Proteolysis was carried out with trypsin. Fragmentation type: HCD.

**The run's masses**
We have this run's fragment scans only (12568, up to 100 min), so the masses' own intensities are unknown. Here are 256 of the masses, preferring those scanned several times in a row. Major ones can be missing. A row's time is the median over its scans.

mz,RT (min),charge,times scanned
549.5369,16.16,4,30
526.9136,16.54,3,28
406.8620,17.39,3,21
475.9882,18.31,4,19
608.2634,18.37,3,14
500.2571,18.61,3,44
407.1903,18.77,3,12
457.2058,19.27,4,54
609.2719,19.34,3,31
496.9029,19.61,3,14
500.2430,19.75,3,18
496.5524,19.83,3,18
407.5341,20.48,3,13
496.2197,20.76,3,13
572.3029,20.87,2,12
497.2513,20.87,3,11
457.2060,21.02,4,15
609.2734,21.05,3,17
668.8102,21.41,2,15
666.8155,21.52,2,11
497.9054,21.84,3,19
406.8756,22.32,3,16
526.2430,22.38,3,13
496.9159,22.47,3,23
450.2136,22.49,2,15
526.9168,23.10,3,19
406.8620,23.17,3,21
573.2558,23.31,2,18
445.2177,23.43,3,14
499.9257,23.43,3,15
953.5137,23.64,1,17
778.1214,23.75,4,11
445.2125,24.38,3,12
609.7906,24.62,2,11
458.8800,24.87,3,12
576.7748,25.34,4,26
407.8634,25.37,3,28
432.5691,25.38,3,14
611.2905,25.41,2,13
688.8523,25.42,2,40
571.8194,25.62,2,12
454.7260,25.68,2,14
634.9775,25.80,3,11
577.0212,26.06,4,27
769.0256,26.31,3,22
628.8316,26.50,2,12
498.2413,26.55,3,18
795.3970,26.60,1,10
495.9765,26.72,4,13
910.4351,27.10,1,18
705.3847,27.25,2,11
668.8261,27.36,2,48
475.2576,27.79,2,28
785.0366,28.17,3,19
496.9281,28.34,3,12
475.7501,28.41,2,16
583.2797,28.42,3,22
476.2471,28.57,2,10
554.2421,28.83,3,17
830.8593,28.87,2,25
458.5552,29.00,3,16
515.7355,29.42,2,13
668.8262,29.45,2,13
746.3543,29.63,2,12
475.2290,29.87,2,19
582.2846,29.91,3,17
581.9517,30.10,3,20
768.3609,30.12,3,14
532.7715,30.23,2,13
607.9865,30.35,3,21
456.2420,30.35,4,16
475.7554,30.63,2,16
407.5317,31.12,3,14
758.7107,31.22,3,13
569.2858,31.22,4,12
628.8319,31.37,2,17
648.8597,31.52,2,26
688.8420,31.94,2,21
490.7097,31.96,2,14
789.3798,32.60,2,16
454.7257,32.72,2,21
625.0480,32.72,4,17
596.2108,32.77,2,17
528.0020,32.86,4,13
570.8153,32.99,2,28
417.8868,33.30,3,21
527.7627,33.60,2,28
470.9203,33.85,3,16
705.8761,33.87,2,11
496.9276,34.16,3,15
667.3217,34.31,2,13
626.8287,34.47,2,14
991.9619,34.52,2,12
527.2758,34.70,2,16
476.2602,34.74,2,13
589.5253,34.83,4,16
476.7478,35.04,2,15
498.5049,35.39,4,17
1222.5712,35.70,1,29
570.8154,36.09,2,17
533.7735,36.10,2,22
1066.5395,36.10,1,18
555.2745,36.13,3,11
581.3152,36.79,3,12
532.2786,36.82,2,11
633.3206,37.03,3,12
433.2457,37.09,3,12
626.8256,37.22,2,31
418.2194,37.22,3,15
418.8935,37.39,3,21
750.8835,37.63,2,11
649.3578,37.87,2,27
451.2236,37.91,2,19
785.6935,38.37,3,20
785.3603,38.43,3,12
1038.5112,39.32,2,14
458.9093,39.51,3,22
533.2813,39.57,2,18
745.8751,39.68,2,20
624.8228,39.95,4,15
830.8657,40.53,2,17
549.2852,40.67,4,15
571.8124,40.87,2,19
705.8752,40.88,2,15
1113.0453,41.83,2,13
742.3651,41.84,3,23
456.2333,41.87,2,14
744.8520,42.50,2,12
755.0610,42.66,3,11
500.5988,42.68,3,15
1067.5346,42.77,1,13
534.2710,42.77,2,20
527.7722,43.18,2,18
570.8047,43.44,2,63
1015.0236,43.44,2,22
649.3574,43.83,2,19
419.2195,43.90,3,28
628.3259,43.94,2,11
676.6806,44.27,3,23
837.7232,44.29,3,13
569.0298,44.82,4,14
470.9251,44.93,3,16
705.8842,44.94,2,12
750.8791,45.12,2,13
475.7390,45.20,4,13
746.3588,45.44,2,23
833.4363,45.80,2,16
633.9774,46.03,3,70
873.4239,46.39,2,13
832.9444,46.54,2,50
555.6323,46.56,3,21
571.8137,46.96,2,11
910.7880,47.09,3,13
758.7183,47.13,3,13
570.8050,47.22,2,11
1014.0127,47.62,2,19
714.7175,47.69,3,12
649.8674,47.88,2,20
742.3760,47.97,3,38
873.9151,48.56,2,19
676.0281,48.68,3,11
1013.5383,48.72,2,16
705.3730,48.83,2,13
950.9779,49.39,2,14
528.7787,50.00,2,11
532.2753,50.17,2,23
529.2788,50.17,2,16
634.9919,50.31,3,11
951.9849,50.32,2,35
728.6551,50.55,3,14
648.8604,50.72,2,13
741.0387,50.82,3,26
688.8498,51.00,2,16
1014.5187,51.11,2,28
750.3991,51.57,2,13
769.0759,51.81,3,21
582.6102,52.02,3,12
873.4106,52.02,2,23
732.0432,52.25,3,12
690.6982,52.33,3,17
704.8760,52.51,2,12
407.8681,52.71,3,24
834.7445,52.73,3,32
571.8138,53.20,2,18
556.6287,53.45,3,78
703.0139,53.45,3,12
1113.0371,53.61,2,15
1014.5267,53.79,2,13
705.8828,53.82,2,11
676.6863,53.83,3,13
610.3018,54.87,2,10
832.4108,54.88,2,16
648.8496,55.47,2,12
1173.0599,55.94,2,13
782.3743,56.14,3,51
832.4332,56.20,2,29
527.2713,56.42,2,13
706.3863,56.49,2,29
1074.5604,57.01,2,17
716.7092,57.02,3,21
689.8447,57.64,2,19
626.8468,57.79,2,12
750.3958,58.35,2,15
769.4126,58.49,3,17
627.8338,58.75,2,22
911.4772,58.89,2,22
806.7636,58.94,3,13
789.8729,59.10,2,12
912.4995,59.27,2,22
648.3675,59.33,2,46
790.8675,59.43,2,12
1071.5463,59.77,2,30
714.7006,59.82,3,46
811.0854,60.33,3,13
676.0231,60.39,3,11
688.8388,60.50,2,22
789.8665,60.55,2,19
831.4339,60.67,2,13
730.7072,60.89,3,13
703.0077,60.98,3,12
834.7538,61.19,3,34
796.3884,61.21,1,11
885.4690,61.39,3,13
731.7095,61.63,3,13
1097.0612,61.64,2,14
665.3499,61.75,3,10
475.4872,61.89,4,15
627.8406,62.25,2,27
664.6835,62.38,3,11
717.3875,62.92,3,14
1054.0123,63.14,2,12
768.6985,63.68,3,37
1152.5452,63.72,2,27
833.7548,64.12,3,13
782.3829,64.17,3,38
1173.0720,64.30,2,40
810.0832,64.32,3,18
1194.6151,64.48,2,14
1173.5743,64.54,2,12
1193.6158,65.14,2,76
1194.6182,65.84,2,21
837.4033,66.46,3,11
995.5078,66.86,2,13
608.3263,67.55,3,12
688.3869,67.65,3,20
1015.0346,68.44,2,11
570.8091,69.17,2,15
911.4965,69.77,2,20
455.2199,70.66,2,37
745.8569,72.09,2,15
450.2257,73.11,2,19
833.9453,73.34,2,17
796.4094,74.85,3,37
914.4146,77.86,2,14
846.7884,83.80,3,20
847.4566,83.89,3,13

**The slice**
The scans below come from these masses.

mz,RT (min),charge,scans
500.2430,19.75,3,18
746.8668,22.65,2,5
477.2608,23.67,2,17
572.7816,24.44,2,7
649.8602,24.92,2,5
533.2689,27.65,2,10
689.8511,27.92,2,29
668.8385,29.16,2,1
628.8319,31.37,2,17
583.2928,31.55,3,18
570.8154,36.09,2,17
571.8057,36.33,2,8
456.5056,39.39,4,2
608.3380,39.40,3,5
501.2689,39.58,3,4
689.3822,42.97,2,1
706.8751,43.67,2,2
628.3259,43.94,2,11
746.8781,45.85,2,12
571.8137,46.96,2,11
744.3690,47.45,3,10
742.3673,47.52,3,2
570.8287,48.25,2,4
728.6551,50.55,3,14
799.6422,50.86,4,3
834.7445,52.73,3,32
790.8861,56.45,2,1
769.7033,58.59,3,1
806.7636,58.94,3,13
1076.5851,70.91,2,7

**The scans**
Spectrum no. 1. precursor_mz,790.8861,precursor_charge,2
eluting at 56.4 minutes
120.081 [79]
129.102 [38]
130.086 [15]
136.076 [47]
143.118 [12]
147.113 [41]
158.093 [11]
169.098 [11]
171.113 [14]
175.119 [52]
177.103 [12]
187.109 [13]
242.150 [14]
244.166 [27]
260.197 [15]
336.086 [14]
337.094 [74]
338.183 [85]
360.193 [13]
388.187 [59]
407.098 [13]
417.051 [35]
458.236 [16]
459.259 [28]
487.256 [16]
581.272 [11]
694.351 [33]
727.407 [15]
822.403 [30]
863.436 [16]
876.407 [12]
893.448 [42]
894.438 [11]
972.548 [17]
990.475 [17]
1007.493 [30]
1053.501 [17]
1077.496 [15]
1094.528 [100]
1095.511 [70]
Call: (-17.03)-QYLVSNAQLQDYR [99%]
Annotation:
ion	m/z
y1	175.119
y2	338.183
y4	581.272
y5	694.351
y7	893.448
y8	1007.493
y9	1094.528
b3	388.187
b4	487.256
y1-NH3	158.093
y9-NH3	1077.496
a3	360.193
a4	459.259
VS-H2O internal	169.098
VS internal	187.109
QL internal	242.150
Y immonium	136.076

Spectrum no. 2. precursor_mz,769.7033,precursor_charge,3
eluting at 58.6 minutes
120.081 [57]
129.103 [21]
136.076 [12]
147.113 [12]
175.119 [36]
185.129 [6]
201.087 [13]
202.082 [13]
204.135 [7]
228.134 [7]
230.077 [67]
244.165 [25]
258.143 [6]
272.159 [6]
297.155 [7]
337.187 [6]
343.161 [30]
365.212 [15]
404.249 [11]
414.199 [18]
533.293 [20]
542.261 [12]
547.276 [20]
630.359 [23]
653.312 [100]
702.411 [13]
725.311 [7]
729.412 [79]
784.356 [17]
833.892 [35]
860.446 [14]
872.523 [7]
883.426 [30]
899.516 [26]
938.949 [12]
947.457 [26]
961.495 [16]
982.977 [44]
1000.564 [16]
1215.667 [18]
Call: (+57.02)-DGLAQVVFDPDRAESFAAADR [25%]; or D(+57.02)GLAQVVFDPDRAESFAAADR [10%]
The fragments leave the site open.
Annotation (top candidate):
ion	m/z
y1	175.119
y10(2+)	547.276
y12(2+)	653.312
y14(2+)	784.356
y15(2+)	833.892
y16(2+)	883.426
y17(2+)	947.457
y18(2+)	982.977
b2	230.077
b3	343.161
b4	414.199
b5	542.261
y17-NH3(2+)	938.949
a2	202.082
LA internal	185.129
AE internal	201.087
QV internal	228.134
F immonium	120.081

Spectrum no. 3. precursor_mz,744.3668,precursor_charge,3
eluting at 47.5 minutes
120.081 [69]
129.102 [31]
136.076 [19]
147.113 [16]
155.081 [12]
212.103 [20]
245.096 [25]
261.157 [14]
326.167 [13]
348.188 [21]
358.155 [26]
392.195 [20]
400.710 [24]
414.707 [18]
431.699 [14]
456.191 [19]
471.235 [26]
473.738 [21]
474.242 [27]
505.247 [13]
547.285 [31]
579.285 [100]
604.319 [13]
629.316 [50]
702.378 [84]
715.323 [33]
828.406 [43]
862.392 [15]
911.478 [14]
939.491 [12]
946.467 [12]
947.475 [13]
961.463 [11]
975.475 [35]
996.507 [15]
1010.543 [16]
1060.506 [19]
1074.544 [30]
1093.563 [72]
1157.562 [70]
Call: YGHLPM(+15.99)IFVPGGPM(+15.99)PSGISNK [98%]
Annotation:
ion	m/z
y1	147.113
y2	261.157
y3	348.188
y7	702.378
y9	946.467
y9(2+)	473.738
y11	1060.506
y12	1157.562
y12(2+)	579.285
b3	358.155
b4	471.235
b6	715.323
b7	828.406
b7(2+)	414.707
b8	975.475
b9	1074.544
y1-H2O	129.102
y10-CH4SO	939.491
y11-CH4SO	996.507
y12-CH4SO	1093.563
y12-CH4SO(2+)	547.285
b8-CH4SO	911.478
b9-CH4SO	1010.543
a8	947.475
PG internal	155.081
PGG internal	212.103
PM(+15.99) internal	245.096
PGGPM(+15.99) internal	456.191
PM(+15.99)IF internal	505.247
PM(+15.99)IFV internal	604.319
F immonium	120.081
Y immonium	136.076

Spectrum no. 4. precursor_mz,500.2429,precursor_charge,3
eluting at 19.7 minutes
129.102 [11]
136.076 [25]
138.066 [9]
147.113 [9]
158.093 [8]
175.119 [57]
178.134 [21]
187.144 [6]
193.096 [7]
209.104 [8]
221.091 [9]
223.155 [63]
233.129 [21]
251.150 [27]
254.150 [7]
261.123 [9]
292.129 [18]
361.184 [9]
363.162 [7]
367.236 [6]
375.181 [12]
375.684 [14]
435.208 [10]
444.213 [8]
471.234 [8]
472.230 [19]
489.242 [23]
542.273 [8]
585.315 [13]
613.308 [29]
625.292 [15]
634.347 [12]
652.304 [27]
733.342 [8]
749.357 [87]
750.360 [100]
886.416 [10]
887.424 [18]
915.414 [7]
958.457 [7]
Call: HIGYAAHPYQADR [99%]
Annotation:
ion	m/z
y1	175.119
y3	361.184
y4	489.242
y5	652.304
y6	749.357
y6(2+)	375.181
y7	886.416
b2	251.150
b4	471.234
b5	542.273
b6	613.308
b7	750.360
b7(2+)	375.684
y1-NH3	158.093
a2	223.155
a6	585.315
GY-CO internal	193.096
AH internal	209.104
GY internal	221.091
PY-CO internal	233.129
PY internal	261.123
YQ internal	292.129
Y immonium	136.076

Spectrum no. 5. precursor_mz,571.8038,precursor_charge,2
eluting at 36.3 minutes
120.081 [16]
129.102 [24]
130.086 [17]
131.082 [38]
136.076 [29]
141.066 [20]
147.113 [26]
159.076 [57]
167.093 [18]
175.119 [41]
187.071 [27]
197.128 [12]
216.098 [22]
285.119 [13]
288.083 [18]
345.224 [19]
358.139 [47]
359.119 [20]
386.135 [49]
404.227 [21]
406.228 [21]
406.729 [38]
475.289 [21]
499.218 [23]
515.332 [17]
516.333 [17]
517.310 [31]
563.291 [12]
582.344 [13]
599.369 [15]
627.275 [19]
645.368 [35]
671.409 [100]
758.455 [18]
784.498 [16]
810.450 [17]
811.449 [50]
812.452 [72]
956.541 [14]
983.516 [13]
Call: ADGDLPVAGSIK [90%]
Annotation:
ion	m/z
y1	147.113
y5	475.289
y7	671.409
y8	784.498
y10	956.541
b2	187.071
b4	359.119
y1-H2O	129.102
y1-NH3	130.086
a2	159.076
a3	216.098
p-NH3(2+)	563.291
DGD internal	288.083

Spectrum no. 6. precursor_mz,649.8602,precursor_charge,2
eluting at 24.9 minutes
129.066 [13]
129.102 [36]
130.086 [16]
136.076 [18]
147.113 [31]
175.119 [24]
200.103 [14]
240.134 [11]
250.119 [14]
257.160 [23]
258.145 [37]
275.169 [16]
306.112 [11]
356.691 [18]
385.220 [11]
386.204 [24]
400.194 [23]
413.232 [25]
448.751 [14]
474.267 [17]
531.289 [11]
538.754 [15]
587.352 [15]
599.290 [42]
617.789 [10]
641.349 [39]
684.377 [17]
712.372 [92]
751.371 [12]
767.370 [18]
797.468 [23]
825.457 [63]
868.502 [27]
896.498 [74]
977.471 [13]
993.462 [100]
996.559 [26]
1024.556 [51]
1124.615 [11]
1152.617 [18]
Call: (+57.02)-RADAGAILAQQK [40%]; or RAD(+57.02)AGAILAQQK [30%]
The fragments leave the site open.
Annotation (top candidate):
ion	m/z
y1	147.113
y2	275.169
y4	474.267
y5	587.352
b3	400.194
b6	599.290
b7	712.372
b7(2+)	356.691
b8	825.457
b8(2+)	413.232
b9	896.498
b9(2+)	448.751
b10	1024.556
b11	1152.617
y1-H2O	129.102
y1-NH3	130.086
y2-H2O	257.160
y2-NH3	258.145
y3-H2O	385.220
y3-NH3	386.204
a7	684.377
a8	797.468
a9	868.502
a10	996.559
a11	1124.615
p-NH3(2+)	641.349
AG internal	129.066
AQ internal	200.103

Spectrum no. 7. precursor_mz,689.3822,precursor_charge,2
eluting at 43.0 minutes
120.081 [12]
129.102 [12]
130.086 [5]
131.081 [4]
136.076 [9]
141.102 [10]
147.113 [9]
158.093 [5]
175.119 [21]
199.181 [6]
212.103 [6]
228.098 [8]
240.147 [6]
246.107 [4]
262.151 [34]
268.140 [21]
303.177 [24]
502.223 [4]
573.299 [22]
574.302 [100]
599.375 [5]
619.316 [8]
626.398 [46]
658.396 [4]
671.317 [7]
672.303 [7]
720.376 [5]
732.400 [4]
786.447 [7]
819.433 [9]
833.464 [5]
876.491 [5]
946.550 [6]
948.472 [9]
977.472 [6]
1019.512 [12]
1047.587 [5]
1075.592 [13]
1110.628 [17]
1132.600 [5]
Call: (-17.03)-QRPNIQLLEQR [99%]
Annotation:
ion	m/z
y1	175.119
y2	303.177
y5	658.396
y6	786.447
y9	1110.628
b2	268.140
b6	720.376
b7	833.464
b8	946.550
b9	1075.592
y1-NH3	158.093
a2	240.147
PN internal	212.103

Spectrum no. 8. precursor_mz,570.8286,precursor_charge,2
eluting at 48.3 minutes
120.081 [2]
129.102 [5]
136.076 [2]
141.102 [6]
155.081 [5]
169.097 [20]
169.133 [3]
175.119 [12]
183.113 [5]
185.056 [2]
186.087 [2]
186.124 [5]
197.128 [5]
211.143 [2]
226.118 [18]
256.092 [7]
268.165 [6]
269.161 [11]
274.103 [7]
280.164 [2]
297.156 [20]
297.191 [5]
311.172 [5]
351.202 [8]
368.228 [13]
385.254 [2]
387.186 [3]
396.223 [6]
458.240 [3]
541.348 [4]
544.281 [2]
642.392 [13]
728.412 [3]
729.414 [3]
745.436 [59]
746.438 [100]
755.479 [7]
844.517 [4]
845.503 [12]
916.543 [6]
Call: GAPAVPVNFLR [60%]
Annotation:
ion	m/z
y1	175.119
y6	745.436
b3	226.118
b4	297.156
b5	396.223
y6-NH3	728.412
a4	269.161
a5	368.228
PAV internal	268.165
PVN internal	311.172
PVNF internal	458.240
F immonium	120.081

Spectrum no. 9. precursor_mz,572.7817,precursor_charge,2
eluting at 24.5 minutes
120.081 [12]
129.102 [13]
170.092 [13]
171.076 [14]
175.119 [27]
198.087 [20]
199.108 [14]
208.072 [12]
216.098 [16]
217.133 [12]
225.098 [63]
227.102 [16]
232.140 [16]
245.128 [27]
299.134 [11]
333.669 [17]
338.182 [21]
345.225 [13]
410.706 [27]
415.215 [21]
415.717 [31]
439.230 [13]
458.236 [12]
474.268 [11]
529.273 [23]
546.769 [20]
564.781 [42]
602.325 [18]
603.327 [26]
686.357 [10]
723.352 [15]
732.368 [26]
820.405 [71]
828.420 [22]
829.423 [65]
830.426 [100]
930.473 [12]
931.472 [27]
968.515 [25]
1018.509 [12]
Call: QSTPEQELGR [99%]
Annotation:
ion	m/z
y1	175.119
y2	232.140
y3	345.225
y4	474.268
y5	602.325
y7	828.420
b2	216.098
b2-H2O	198.087
b3-H2O	299.134

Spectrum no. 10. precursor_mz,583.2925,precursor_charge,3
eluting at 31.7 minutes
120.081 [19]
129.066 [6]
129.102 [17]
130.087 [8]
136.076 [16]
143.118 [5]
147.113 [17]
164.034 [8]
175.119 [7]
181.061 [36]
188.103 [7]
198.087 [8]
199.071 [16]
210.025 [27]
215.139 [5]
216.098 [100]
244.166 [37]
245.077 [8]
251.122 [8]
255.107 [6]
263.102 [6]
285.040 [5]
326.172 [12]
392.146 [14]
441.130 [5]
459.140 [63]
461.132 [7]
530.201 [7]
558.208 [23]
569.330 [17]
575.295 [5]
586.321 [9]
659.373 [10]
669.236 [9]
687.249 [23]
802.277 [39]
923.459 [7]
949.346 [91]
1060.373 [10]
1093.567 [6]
Call: not identified

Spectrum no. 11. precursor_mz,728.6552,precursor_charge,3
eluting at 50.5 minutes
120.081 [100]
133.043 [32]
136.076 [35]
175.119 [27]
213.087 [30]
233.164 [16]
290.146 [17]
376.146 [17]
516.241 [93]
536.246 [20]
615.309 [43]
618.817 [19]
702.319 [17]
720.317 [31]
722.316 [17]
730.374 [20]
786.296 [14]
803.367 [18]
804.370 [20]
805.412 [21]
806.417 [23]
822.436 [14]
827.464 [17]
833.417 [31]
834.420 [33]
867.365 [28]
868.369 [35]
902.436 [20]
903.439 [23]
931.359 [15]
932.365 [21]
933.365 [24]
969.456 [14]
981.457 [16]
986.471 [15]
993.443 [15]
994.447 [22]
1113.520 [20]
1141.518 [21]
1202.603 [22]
Call: TYRDPSLC(+57.02)FLFM(+15.99)M(+15.99)NNDK [90%]
Annotation:
ion	m/z
y7	931.359
b4	536.246
b7	833.417
b8	993.443
y7-CH4SO	867.365
b6-H2O	702.319
F immonium	120.081
C(cam) immonium	133.043
Y immonium	136.076
b7+i	834.420

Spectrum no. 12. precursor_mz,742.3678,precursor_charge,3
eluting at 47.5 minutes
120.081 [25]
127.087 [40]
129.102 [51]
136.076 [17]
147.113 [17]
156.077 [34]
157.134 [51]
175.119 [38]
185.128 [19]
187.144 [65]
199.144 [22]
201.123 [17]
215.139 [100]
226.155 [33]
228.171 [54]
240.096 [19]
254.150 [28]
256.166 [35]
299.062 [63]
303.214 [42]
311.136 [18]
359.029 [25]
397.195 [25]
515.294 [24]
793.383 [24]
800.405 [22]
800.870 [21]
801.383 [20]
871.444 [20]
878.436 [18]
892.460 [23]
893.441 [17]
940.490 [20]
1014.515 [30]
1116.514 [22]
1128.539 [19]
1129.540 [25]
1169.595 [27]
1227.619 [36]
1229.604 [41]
Call: AIQQAIEEAAADGWQQPDKR [90%]
Annotation:
ion	m/z
y1	175.119
y2	303.214
y4	515.294
y8	1014.515
y9	1129.540
y14(2+)	800.870
b2	185.128
a2	157.134

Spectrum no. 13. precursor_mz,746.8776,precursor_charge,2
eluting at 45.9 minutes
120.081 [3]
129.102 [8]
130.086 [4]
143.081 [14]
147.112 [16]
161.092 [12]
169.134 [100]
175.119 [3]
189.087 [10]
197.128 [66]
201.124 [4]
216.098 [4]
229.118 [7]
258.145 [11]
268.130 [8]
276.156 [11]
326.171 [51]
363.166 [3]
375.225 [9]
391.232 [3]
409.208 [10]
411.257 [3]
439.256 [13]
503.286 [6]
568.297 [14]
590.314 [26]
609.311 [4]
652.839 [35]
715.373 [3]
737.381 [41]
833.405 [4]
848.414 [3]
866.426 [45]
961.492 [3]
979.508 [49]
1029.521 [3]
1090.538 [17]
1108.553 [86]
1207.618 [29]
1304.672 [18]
Call: STPVELEFSQVEK [99%]
Annotation:
ion	m/z
y1	147.112
y2	276.156
y3	375.225
y4	503.286
y5	590.314
y6	737.381
y7	866.426
y8	979.508
y9	1108.553
y10	1207.618
y11	1304.672
y11(2+)	652.839
b2	189.087
y1-H2O	129.102
y1-NH3	130.086
y7-H2O	848.414
y8-H2O	961.492
y9-H2O	1090.538
b3-H2O	268.130
a2	161.092
a3	258.145
PV-CO internal	169.134
PV internal	197.128
VE-CO internal	201.124
SQ internal	216.098
VE internal	229.118
PVE internal	326.171
FSQ internal	363.166
PVEL internal	439.256
PVELE internal	568.297
F immonium	120.081

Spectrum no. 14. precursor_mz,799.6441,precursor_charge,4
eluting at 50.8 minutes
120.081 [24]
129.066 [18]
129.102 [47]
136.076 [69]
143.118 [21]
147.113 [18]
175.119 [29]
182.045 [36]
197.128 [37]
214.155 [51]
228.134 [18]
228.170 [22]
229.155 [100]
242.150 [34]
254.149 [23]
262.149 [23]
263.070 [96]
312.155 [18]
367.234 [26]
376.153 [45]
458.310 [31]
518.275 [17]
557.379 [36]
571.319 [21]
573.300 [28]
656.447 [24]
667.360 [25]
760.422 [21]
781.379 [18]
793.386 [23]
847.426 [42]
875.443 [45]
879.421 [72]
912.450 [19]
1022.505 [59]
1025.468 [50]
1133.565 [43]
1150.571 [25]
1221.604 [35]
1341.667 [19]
Call: QLGIYSSVGQLYEPVDKDQVM(+15.99)FYKEDK [60%]
Annotation:
ion	m/z
y1	147.113
y14(2+)	879.421
y16(2+)	1025.468
b2	242.150
y1-H2O	129.102
y7-CH4SO	912.450
y14-CH4SO(2+)	847.426
a2	214.155
PVD internal	312.155
F immonium	120.081
Y immonium	136.076

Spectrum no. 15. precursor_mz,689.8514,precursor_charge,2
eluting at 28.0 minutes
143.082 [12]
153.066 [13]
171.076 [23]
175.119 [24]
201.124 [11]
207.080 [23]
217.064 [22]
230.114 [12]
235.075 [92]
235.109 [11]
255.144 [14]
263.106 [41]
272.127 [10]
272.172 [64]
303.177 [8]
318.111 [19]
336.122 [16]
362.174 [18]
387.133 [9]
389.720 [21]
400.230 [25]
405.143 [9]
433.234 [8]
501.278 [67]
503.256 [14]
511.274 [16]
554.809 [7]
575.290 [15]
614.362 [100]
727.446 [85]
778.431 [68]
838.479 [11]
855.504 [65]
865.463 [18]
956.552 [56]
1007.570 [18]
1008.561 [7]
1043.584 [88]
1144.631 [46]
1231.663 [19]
Call: M(+15.99)STSTQIITQPR [99%]
Annotation:
ion	m/z
y1	175.119
y2	272.172
y3	400.230
y4	501.278
y5	614.362
y6	727.446
y7	855.504
y8	956.552
y9	1043.584
y10	1144.631
y11	1231.663
b2	235.075
b3	336.122
y2-NH3	255.144
y7-NH3	838.479
b2-CH4SO	171.076
b2-H2O	217.064
b3-H2O	318.111
b4-H2O	405.143
a2	207.080
TQ internal	230.114

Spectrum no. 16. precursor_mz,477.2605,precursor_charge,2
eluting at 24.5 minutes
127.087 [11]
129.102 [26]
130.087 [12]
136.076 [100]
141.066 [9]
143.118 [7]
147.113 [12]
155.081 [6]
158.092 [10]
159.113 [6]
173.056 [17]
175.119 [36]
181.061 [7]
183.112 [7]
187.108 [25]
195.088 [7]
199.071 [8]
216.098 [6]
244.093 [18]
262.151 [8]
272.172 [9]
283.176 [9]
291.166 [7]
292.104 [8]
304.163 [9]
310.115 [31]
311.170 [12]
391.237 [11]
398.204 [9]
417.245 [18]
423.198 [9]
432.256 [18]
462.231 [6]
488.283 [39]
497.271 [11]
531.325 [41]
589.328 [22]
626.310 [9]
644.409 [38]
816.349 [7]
Call: DGHLVAVSR [99%]
Annotation:
ion	m/z
y1	175.119
y2	262.151
y4	432.256
y5	531.325
y6	644.409
y7(2+)	391.237
b2	173.056
b3	310.115
b4	423.198
y1-NH3	158.092
b3-H2O	292.104

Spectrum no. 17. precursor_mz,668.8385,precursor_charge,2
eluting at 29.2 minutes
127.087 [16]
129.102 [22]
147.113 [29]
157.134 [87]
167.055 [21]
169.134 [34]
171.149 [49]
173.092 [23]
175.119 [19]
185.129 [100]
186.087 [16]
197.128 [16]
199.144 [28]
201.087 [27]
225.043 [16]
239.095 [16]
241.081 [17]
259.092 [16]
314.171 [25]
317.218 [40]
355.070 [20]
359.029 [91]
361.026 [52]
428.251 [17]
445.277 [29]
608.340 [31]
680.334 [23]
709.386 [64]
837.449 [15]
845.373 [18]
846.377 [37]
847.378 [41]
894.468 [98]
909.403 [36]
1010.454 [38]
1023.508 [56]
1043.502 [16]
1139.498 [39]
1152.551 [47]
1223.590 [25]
Call: LAEEGQTYQGLK [99%]
Annotation:
ion	m/z
y1	147.113
y3	317.218
y4	445.277
y5	608.340
y6	709.386
y7	837.449
y8	894.468
y9	1023.508
y10	1152.551
y11	1223.590
b2	185.129
b3	314.171
y1-H2O	129.102
y4-NH3	428.251
a2	157.134
AE-CO internal	173.092
GQ internal	186.087
AE internal	201.087
EE-H2O internal	241.081
EE internal	259.092

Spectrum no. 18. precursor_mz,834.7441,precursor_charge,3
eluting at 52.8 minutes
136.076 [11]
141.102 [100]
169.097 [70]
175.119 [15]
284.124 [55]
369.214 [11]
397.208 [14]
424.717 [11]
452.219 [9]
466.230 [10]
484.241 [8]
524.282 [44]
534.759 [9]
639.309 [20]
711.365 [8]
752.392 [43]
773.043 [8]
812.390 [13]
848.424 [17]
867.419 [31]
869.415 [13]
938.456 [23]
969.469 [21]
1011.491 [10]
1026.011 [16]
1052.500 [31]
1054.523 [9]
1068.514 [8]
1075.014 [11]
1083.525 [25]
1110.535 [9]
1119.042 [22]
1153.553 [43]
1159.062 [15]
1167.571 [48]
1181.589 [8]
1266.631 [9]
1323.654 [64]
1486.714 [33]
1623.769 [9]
Call: PAPADLSINHYGLTNADLDTTFR [99%]
Annotation:
ion	m/z
y1	175.119
y4	524.282
y5	639.309
y6	752.392
y7	867.419
y8	938.456
y9	1052.500
y10	1153.553
y11	1266.631
y12	1323.654
y13	1486.714
y14	1623.769
y14(2+)	812.390
y15(2+)	869.415
y17(2+)	969.469
y18(2+)	1026.011
y19(2+)	1083.525
y20(2+)	1119.042
y21(2+)	1167.571
b2	169.097
b5	452.219
y19-NH3(2+)	1075.014
y20-NH3(2+)	1110.535
y21-NH3(2+)	1159.062
a2	141.102
PAD internal	284.124
PADL internal	397.208
PADLS internal	484.241
Y immonium	136.076

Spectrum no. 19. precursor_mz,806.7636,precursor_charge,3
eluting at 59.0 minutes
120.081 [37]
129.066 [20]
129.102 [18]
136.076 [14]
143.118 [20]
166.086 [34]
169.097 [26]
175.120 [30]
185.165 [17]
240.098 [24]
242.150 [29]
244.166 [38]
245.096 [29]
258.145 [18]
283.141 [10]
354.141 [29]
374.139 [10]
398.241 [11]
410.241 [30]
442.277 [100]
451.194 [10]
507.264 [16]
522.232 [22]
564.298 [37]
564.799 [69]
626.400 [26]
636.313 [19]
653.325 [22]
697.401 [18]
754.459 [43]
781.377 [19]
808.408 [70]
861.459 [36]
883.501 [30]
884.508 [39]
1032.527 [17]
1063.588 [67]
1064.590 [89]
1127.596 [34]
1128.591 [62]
Call: EQNPAIQIVGLQPM(+15.99)EGAAIPGIR [90%]
Annotation:
ion	m/z
y1	175.120
y4	442.277
y6	626.400
y8	754.459
y9	883.501
y11	1127.596
y11(2+)	564.298
b6	653.325
b7	781.377
y10-NH3(2+)	507.264
y11-CH4SO	1063.588
b2-H2O	240.098
b3-H2O	354.141
b4-H2O	451.194
b5-H2O	522.232
NPA internal	283.141
PM(+15.99)E internal	374.139
QIVG internal	398.241
PAIQ internal	410.241
y11-CH4SO+i	1064.590

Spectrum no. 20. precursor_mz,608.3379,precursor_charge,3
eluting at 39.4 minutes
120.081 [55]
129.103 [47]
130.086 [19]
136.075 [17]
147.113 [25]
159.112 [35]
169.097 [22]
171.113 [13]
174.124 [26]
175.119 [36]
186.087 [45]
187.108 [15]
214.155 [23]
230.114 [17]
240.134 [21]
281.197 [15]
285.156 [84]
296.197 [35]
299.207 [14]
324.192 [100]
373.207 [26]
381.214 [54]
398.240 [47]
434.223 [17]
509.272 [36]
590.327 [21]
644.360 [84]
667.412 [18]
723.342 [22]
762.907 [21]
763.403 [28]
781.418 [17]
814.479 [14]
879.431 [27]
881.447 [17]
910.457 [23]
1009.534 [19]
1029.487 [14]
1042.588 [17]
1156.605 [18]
Call: KGLPTGLFVEHPLTGEK [99%]
Annotation:
ion	m/z
y1	147.113
y4	434.223
y6	644.360
y7	781.418
y8	910.457
y9	1009.534
y10	1156.605
y14(2+)	762.907
b3	299.207
b7	667.412
b8	814.479
b10	1042.588
b11(2+)	590.327
y1-H2O	129.103
y1-NH3	130.086
y7-H2O	763.403
b2-NH3	169.097
b3-H2O	281.197
F immonium	120.081

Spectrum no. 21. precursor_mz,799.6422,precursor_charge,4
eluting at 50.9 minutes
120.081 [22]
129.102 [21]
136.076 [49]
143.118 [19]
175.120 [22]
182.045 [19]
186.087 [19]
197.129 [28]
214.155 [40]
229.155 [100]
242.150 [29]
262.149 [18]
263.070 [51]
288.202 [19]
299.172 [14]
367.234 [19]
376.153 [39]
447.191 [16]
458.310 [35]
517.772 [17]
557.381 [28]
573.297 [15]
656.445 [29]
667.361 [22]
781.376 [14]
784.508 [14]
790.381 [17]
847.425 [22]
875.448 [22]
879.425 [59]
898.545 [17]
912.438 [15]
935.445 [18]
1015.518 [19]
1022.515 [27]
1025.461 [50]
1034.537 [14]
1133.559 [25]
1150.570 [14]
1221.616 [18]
Call: QLGIYSSVGQLYEPVDKDQVM(+15.99)FYKEDK [60%]
Annotation:
ion	m/z
y14(2+)	879.425
b2	242.150
b3	299.172
y1-H2O	129.102
y14-CH4SO(2+)	847.425
y15-NH3(2+)	935.445
b10-H2O	1015.518
a2	214.155
F immonium	120.081
Y immonium	136.076

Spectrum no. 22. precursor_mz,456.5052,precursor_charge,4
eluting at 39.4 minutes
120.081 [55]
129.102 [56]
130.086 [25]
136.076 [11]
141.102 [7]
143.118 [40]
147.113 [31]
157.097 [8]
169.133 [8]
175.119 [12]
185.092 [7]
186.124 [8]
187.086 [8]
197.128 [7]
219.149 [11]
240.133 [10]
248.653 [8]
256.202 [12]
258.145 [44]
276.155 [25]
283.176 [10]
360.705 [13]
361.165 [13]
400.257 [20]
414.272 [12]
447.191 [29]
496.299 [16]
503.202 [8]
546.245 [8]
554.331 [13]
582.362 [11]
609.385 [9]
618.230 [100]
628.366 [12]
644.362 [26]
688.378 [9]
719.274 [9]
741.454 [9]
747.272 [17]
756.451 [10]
Call: KGLPTGLFVEHPLTGEK [90%]
Annotation:
ion	m/z
y1	147.113
y2	276.155
y6	644.362
b2	186.124
b6	554.331
y1-H2O	129.102
y1-NH3	130.086
y2-H2O	258.145
b3-H2O(2+)	141.102
F immonium	120.081

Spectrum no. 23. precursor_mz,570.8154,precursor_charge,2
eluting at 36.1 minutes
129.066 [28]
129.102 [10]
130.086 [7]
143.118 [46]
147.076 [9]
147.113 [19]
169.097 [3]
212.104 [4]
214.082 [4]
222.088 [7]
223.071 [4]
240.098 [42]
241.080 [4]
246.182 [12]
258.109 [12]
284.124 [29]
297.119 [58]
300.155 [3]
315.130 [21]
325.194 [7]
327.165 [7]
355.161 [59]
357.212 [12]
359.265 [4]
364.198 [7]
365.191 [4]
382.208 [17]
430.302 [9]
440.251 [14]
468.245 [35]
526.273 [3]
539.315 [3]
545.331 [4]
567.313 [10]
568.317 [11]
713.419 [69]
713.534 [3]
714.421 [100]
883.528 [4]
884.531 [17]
Call: EQGIPADAIVK [50%]; or EQGLPADAIVK [50%]
I/L variants: identical fragment masses.
Annotation (top candidate):
ion	m/z
y1	147.113
y2	246.182
y3	359.265
y4	430.302
y5	545.331
y7	713.419
y7(2+)	357.212
y9	883.528
b2	258.109
b3	315.130
y1-H2O	129.102
y1-NH3	130.086
b2-H2O	240.098
b2-NH3	241.080
b3-H2O	297.119
PAD internal	284.124
DAI internal	300.155
PADA internal	355.161
PADAI internal	468.245
PADAIV internal	567.313

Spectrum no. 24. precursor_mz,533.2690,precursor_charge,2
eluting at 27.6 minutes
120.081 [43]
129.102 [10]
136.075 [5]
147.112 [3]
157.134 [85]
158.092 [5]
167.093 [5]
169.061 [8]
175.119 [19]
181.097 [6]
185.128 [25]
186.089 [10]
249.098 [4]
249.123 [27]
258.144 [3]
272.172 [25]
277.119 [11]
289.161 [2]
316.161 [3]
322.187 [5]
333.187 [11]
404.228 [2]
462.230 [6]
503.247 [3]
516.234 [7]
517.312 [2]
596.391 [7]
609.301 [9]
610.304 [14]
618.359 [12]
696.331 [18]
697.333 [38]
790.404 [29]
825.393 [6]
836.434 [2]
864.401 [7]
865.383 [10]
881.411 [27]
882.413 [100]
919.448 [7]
Call: AIGQSFESAR [99%]
Annotation:
ion	m/z
y1	175.119
y3	333.187
y4	462.230
y5	609.301
y6	696.331
y8	881.411
b2	185.128
y1-NH3	158.092
y3-NH3	316.161
a2	157.134
GQ internal	186.089
FE-CO internal	249.123
FE internal	277.119
F immonium	120.081

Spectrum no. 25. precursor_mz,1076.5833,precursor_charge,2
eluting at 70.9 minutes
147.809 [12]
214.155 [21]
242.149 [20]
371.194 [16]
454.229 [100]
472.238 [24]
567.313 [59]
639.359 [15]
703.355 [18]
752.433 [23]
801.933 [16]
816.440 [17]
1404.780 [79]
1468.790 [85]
Call: (+57.02)-ALETLVPVDIIDLPVGM(+15.99)QR [40%]
Annotation:
ion	m/z
y6	703.355
y7	816.440
y13	1468.790
b2	242.149
b3	371.194
b4	472.238
y6-CH4SO	639.359
y13-CH4SO	1404.780
b4-H2O	454.229
b5-H2O	567.313
a2	214.155

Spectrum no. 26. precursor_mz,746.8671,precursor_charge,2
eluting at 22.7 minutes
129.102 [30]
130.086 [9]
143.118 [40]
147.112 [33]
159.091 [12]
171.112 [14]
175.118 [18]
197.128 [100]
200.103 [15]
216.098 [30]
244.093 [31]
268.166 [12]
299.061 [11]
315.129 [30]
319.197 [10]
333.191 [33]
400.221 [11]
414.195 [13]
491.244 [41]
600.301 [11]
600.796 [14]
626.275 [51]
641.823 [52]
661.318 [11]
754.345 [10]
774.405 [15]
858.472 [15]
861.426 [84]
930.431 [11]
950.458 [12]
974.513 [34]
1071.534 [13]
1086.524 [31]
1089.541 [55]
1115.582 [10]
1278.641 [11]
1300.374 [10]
Call: unassigned

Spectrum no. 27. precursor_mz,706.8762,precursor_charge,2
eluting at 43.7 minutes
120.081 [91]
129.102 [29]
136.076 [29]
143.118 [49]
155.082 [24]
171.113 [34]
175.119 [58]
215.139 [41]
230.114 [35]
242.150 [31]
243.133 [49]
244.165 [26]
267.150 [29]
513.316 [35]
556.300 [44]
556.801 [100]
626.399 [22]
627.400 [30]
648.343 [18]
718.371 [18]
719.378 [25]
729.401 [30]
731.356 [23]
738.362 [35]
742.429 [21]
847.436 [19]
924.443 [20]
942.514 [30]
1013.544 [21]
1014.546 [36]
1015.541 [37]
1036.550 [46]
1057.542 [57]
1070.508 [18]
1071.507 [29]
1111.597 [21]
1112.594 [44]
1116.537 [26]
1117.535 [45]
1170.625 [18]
Call: LEIDGGVNVNNIR [90%]
Annotation:
ion	m/z
y1	175.119
y6	729.401
y9	942.514
y10	1057.542
y11	1170.625
b2	243.133
a2	215.139

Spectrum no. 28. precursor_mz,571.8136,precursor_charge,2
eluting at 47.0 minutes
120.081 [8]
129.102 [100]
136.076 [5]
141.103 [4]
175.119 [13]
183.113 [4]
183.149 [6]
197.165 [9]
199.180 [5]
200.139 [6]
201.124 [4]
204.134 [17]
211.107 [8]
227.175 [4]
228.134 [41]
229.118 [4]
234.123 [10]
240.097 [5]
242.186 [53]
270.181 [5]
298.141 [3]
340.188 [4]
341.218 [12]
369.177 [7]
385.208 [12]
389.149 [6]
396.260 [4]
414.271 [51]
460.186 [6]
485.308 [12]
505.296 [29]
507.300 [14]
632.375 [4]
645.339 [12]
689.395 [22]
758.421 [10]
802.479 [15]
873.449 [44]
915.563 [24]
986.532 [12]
Call: (+57.02)-VIDLC(+57.02)APIGK [85%]
Annotation:
ion	m/z
y2	204.134
y4	414.271
y5	485.308
y6	645.339
y7	758.421
y8	873.449
y9	986.532
b2	270.181
b3	385.208
y4-H2O	396.260
a1	129.102
a2	242.186
ID-CO internal	201.124
ID internal	229.118
DLC(+57.02) internal	389.149
DLC(+57.02)A internal	460.186

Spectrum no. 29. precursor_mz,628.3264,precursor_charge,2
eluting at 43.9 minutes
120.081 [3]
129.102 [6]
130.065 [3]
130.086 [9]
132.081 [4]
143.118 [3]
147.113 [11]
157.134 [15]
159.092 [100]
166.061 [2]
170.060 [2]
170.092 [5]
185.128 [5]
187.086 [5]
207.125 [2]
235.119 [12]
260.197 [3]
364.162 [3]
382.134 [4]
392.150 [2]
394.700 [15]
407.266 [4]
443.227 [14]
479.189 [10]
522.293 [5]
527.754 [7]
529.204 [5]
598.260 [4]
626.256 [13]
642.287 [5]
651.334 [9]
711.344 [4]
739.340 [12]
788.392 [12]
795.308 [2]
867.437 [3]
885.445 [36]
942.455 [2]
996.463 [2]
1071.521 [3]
Call: ALWPHEDFIK [99%]
Annotation:
ion	m/z
y1	147.113
y2	260.197
y3	407.266
y4	522.293
y5	651.334
y6	788.392
y6(2+)	394.700
y7	885.445
y7(2+)	443.227
y8	1071.521
b2	185.128
b8	996.463
y1-H2O	129.102
y1-NH3	130.086
y7-H2O	867.437
y8-NH3(2+)	527.754
a2	157.134
PH-CO internal	207.125
PH internal	235.119
PHE internal	364.162
HED internal	382.134
PHED internal	479.189
HEDF internal	529.204
PHEDF internal	626.256
PHEDFI internal	739.340
F immonium	120.081
W immonium	159.092

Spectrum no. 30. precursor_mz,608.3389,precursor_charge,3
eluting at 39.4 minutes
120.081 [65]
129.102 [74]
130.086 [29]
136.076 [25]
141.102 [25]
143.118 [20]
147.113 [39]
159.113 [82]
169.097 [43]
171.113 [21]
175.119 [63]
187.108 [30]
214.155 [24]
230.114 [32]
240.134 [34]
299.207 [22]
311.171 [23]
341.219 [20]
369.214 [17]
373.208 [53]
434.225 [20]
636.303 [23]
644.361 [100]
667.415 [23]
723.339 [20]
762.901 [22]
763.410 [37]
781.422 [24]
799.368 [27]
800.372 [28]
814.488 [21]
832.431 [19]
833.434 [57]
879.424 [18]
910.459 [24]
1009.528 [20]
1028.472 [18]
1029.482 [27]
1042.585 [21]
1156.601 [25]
The same precursor as scan 20 and at about the same time. Shared peaks include that scan's y1, y4, y6, y7, y8, y9, y10 and y14(2+).
Call: KGLPTGLFVEHPLTGEK [99%]
Annotation:
ion	m/z
y1	147.113
y4	434.225
y6	644.361
y7	781.422
y8	910.459
y9	1009.528
y10	1156.601
y14(2+)	762.901
b3	299.207
b7	667.415
b8	814.488
b10	1042.585
y1-H2O	129.102
y1-NH3	130.086
y7-H2O	763.410
b2-NH3	169.097
b3-H2O(2+)	141.102
GL-CO internal	143.118
GL internal	171.113
GLPT internal	369.214
F immonium	120.081

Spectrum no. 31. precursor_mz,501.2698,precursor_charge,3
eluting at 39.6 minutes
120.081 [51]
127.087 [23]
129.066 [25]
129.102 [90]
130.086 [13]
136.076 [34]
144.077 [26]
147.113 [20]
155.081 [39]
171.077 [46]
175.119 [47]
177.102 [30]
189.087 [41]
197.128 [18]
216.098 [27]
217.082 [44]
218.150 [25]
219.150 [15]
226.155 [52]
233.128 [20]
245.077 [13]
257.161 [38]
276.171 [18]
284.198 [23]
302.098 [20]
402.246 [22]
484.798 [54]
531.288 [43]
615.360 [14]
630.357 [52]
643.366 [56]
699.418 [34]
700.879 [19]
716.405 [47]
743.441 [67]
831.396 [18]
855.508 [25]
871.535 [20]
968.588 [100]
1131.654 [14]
Call: TDGPYPKLVENLR [99%]
Annotation:
ion	m/z
y1	175.119
y3	402.246
y4	531.288
y5	630.357
y6	743.441
y7	871.535
y8	968.588
y8(2+)	484.798
y9	1131.654
y11(2+)	643.366
y12(2+)	700.879
b2	217.082
a2	189.087
GP-CO internal	127.087
GP internal	155.081
PK internal	226.155
Y immonium	136.076

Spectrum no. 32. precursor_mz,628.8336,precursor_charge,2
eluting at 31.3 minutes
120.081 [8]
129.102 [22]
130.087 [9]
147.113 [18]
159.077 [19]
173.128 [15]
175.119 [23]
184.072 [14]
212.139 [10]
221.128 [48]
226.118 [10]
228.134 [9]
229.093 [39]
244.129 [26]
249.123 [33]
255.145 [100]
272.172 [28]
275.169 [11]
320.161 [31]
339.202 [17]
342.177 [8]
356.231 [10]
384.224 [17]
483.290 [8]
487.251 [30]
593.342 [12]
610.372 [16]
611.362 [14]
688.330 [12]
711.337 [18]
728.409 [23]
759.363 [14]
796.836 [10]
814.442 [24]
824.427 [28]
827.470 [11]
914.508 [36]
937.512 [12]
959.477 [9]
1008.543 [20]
Call: TFAIISHPDAGK [99%]
Annotation:
ion	m/z
y1	147.113
y3	275.169
y5	487.251
y7	711.337
y8	824.427
y9	937.512
y10	1008.543
b2	249.123
b3	320.161
y1-H2O	129.102
y1-NH3	130.087
a2	221.128
F immonium	120.081

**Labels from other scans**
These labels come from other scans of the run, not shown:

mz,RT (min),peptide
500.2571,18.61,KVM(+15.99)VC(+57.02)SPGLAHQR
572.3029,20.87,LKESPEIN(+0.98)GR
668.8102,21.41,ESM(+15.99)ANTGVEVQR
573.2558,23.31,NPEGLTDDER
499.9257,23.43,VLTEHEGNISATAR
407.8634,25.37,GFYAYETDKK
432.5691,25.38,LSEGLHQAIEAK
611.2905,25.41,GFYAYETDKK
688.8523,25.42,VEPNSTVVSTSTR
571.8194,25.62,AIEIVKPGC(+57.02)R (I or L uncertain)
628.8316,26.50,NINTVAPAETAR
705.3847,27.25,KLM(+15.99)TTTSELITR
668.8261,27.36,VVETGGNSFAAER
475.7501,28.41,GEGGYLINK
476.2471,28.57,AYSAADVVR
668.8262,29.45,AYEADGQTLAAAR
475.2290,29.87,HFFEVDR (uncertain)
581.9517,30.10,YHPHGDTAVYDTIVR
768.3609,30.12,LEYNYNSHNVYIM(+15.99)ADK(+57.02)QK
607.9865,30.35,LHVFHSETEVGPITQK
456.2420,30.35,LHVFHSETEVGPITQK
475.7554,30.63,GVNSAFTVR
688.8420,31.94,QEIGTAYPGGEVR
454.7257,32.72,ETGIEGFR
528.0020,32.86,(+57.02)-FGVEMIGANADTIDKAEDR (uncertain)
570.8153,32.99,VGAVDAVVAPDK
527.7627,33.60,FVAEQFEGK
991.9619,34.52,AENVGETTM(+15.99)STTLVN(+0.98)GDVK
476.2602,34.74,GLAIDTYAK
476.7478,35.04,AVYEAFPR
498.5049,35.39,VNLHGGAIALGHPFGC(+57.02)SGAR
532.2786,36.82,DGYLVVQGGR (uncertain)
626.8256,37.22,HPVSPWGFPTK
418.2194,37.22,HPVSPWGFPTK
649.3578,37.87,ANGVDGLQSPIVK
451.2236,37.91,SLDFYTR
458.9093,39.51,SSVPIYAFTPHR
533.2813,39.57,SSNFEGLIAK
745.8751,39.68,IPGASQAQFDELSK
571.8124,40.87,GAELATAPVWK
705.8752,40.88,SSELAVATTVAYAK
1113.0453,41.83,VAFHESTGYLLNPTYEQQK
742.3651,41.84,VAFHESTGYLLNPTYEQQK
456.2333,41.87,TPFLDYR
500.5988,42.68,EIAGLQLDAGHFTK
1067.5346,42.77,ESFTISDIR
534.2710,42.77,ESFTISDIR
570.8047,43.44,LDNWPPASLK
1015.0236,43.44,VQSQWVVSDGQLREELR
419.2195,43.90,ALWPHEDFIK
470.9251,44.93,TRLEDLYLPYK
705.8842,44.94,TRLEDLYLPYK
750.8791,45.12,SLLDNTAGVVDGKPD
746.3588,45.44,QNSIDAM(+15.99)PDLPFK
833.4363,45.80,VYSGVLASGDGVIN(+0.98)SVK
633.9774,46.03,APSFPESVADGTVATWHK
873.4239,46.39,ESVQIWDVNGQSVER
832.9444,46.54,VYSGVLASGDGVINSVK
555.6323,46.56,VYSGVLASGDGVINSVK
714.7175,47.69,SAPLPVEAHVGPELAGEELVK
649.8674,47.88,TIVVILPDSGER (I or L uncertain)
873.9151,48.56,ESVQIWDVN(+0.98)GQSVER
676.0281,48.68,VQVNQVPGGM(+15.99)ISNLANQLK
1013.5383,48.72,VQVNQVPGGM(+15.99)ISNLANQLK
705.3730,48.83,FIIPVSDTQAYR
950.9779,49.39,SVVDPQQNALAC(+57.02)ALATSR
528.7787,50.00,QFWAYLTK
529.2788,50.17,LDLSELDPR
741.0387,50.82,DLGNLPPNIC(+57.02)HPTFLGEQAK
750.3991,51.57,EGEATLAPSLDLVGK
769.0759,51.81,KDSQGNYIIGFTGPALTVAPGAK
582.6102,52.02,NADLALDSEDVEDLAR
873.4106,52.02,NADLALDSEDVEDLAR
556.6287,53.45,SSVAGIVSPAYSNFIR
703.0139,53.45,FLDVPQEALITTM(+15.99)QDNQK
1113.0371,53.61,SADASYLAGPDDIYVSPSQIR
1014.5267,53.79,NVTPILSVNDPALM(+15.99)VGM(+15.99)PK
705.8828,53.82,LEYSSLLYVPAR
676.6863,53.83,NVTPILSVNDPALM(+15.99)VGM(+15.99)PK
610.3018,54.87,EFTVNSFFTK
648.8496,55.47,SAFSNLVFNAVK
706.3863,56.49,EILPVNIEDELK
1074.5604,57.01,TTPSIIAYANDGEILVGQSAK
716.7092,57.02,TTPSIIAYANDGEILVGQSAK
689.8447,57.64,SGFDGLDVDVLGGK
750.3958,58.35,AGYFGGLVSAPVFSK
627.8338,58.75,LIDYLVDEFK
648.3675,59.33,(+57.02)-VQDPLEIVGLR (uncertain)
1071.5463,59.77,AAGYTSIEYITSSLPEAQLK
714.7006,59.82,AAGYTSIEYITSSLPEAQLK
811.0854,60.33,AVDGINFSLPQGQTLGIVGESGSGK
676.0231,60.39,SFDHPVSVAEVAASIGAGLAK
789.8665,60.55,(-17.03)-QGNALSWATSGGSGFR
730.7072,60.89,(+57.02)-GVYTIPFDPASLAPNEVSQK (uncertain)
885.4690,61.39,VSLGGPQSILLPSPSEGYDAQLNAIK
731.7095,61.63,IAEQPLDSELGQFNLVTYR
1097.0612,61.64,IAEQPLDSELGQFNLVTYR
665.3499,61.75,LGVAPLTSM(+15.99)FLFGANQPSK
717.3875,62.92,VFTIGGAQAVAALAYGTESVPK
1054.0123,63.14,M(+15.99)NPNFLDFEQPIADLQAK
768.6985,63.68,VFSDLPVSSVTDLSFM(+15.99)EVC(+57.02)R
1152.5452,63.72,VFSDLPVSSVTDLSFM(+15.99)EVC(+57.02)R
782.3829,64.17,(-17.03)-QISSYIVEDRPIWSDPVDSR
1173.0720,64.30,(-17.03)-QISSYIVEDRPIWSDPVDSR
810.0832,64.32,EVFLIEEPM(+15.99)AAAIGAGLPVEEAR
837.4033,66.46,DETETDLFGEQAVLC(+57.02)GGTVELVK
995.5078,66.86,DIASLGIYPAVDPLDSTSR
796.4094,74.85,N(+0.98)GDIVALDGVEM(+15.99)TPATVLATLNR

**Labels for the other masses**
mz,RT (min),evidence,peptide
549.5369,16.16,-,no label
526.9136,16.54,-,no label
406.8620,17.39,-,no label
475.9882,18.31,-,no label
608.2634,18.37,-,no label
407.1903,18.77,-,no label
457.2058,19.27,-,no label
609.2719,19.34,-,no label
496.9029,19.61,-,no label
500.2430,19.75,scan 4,HIGYAAHPYQADR
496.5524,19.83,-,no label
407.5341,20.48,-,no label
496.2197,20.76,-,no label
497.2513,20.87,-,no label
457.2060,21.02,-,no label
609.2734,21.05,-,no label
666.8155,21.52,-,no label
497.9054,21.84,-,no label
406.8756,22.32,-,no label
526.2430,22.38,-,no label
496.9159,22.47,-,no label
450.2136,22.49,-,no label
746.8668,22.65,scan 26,no label
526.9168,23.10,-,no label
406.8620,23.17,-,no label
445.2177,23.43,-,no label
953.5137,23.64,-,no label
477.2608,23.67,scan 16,DGHLVAVSR
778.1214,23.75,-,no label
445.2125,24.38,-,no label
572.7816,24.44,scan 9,QSTPEQELGR
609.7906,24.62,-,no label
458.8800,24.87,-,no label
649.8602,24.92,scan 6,(+57.02)-RADAGAILAQQK (only a guess)
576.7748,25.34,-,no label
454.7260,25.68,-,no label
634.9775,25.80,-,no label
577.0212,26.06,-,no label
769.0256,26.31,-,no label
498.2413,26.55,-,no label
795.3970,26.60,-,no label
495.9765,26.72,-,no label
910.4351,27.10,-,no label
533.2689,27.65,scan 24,AIGQSFESAR
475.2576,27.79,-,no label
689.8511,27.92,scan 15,M(+15.99)STSTQIITQPR
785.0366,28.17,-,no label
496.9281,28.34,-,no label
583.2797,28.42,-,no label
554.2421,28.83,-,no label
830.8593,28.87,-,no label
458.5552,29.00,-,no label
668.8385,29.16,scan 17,LAEEGQTYQGLK
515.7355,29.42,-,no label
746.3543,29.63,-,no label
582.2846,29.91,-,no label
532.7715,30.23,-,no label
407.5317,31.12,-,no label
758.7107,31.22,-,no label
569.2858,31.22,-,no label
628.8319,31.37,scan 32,TFAIISHPDAGK
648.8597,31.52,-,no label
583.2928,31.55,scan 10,no label
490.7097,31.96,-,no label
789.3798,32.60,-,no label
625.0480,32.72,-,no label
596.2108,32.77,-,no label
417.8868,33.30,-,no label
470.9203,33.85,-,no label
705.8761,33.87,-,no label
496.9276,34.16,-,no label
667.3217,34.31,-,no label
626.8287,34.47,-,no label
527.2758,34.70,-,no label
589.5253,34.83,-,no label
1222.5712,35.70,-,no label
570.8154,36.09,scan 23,EQGIPADAIVK (I or L uncertain)
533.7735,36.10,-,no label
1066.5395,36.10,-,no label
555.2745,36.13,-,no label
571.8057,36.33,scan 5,ADGDLPVAGSIK
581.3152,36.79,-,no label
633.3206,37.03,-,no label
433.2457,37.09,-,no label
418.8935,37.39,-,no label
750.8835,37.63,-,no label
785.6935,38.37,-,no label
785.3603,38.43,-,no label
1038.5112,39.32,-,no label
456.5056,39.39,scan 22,KGLPTGLFVEHPLTGEK
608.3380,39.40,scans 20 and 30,KGLPTGLFVEHPLTGEK
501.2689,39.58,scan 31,TDGPYPKLVENLR
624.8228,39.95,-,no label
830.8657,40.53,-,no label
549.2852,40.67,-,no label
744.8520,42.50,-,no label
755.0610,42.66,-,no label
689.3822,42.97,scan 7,(-17.03)-QRPNIQLLEQR
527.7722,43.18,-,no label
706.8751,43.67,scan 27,LEIDGGVNVNNIR
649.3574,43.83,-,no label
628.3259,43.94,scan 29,ALWPHEDFIK
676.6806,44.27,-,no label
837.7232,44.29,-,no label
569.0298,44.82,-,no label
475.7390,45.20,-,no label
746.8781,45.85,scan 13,STPVELEFSQVEK
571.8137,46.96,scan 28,(+57.02)-VIDLC(+57.02)APIGK
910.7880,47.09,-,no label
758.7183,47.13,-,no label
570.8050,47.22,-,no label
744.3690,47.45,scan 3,YGHLPM(+15.99)IFVPGGPM(+15.99)PSGISNK
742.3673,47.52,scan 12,AIQQAIEEAAADGWQQPDKR
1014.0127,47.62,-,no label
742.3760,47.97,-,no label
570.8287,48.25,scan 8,GAPAVPVNFLR (uncertain)
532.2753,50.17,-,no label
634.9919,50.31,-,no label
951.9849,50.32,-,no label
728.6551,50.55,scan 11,TYRDPSLC(+57.02)FLFM(+15.99)M(+15.99)NNDK
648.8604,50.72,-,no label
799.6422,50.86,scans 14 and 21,QLGIYSSVGQLYEPVDKDQVM(+15.99)FYKEDK (uncertain)
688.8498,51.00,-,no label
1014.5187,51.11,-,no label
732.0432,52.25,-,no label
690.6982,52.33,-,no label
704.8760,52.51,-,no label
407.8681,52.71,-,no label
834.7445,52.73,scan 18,PAPADLSINHYGLTNADLDTTFR
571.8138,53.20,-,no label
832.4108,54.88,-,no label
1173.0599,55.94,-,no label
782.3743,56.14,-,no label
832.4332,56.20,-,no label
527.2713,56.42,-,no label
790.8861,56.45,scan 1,(-17.03)-QYLVSNAQLQDYR
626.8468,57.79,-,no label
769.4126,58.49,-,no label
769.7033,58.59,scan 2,(+57.02)-DGLAQVVFDPDRAESFAAADR (only a guess)
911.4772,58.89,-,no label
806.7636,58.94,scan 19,EQNPAIQIVGLQPM(+15.99)EGAAIPGIR
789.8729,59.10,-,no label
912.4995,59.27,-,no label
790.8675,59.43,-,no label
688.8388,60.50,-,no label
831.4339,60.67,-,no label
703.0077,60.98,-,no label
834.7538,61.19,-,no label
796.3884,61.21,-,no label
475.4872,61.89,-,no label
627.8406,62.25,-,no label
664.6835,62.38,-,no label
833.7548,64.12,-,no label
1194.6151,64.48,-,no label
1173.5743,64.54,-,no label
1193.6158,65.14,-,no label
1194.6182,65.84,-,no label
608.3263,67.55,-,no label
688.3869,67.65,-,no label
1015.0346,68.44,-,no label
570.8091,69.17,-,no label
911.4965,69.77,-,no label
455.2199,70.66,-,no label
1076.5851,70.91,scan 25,(+57.02)-ALETLVPVDIIDLPVGM(+15.99)QR (only a guess)
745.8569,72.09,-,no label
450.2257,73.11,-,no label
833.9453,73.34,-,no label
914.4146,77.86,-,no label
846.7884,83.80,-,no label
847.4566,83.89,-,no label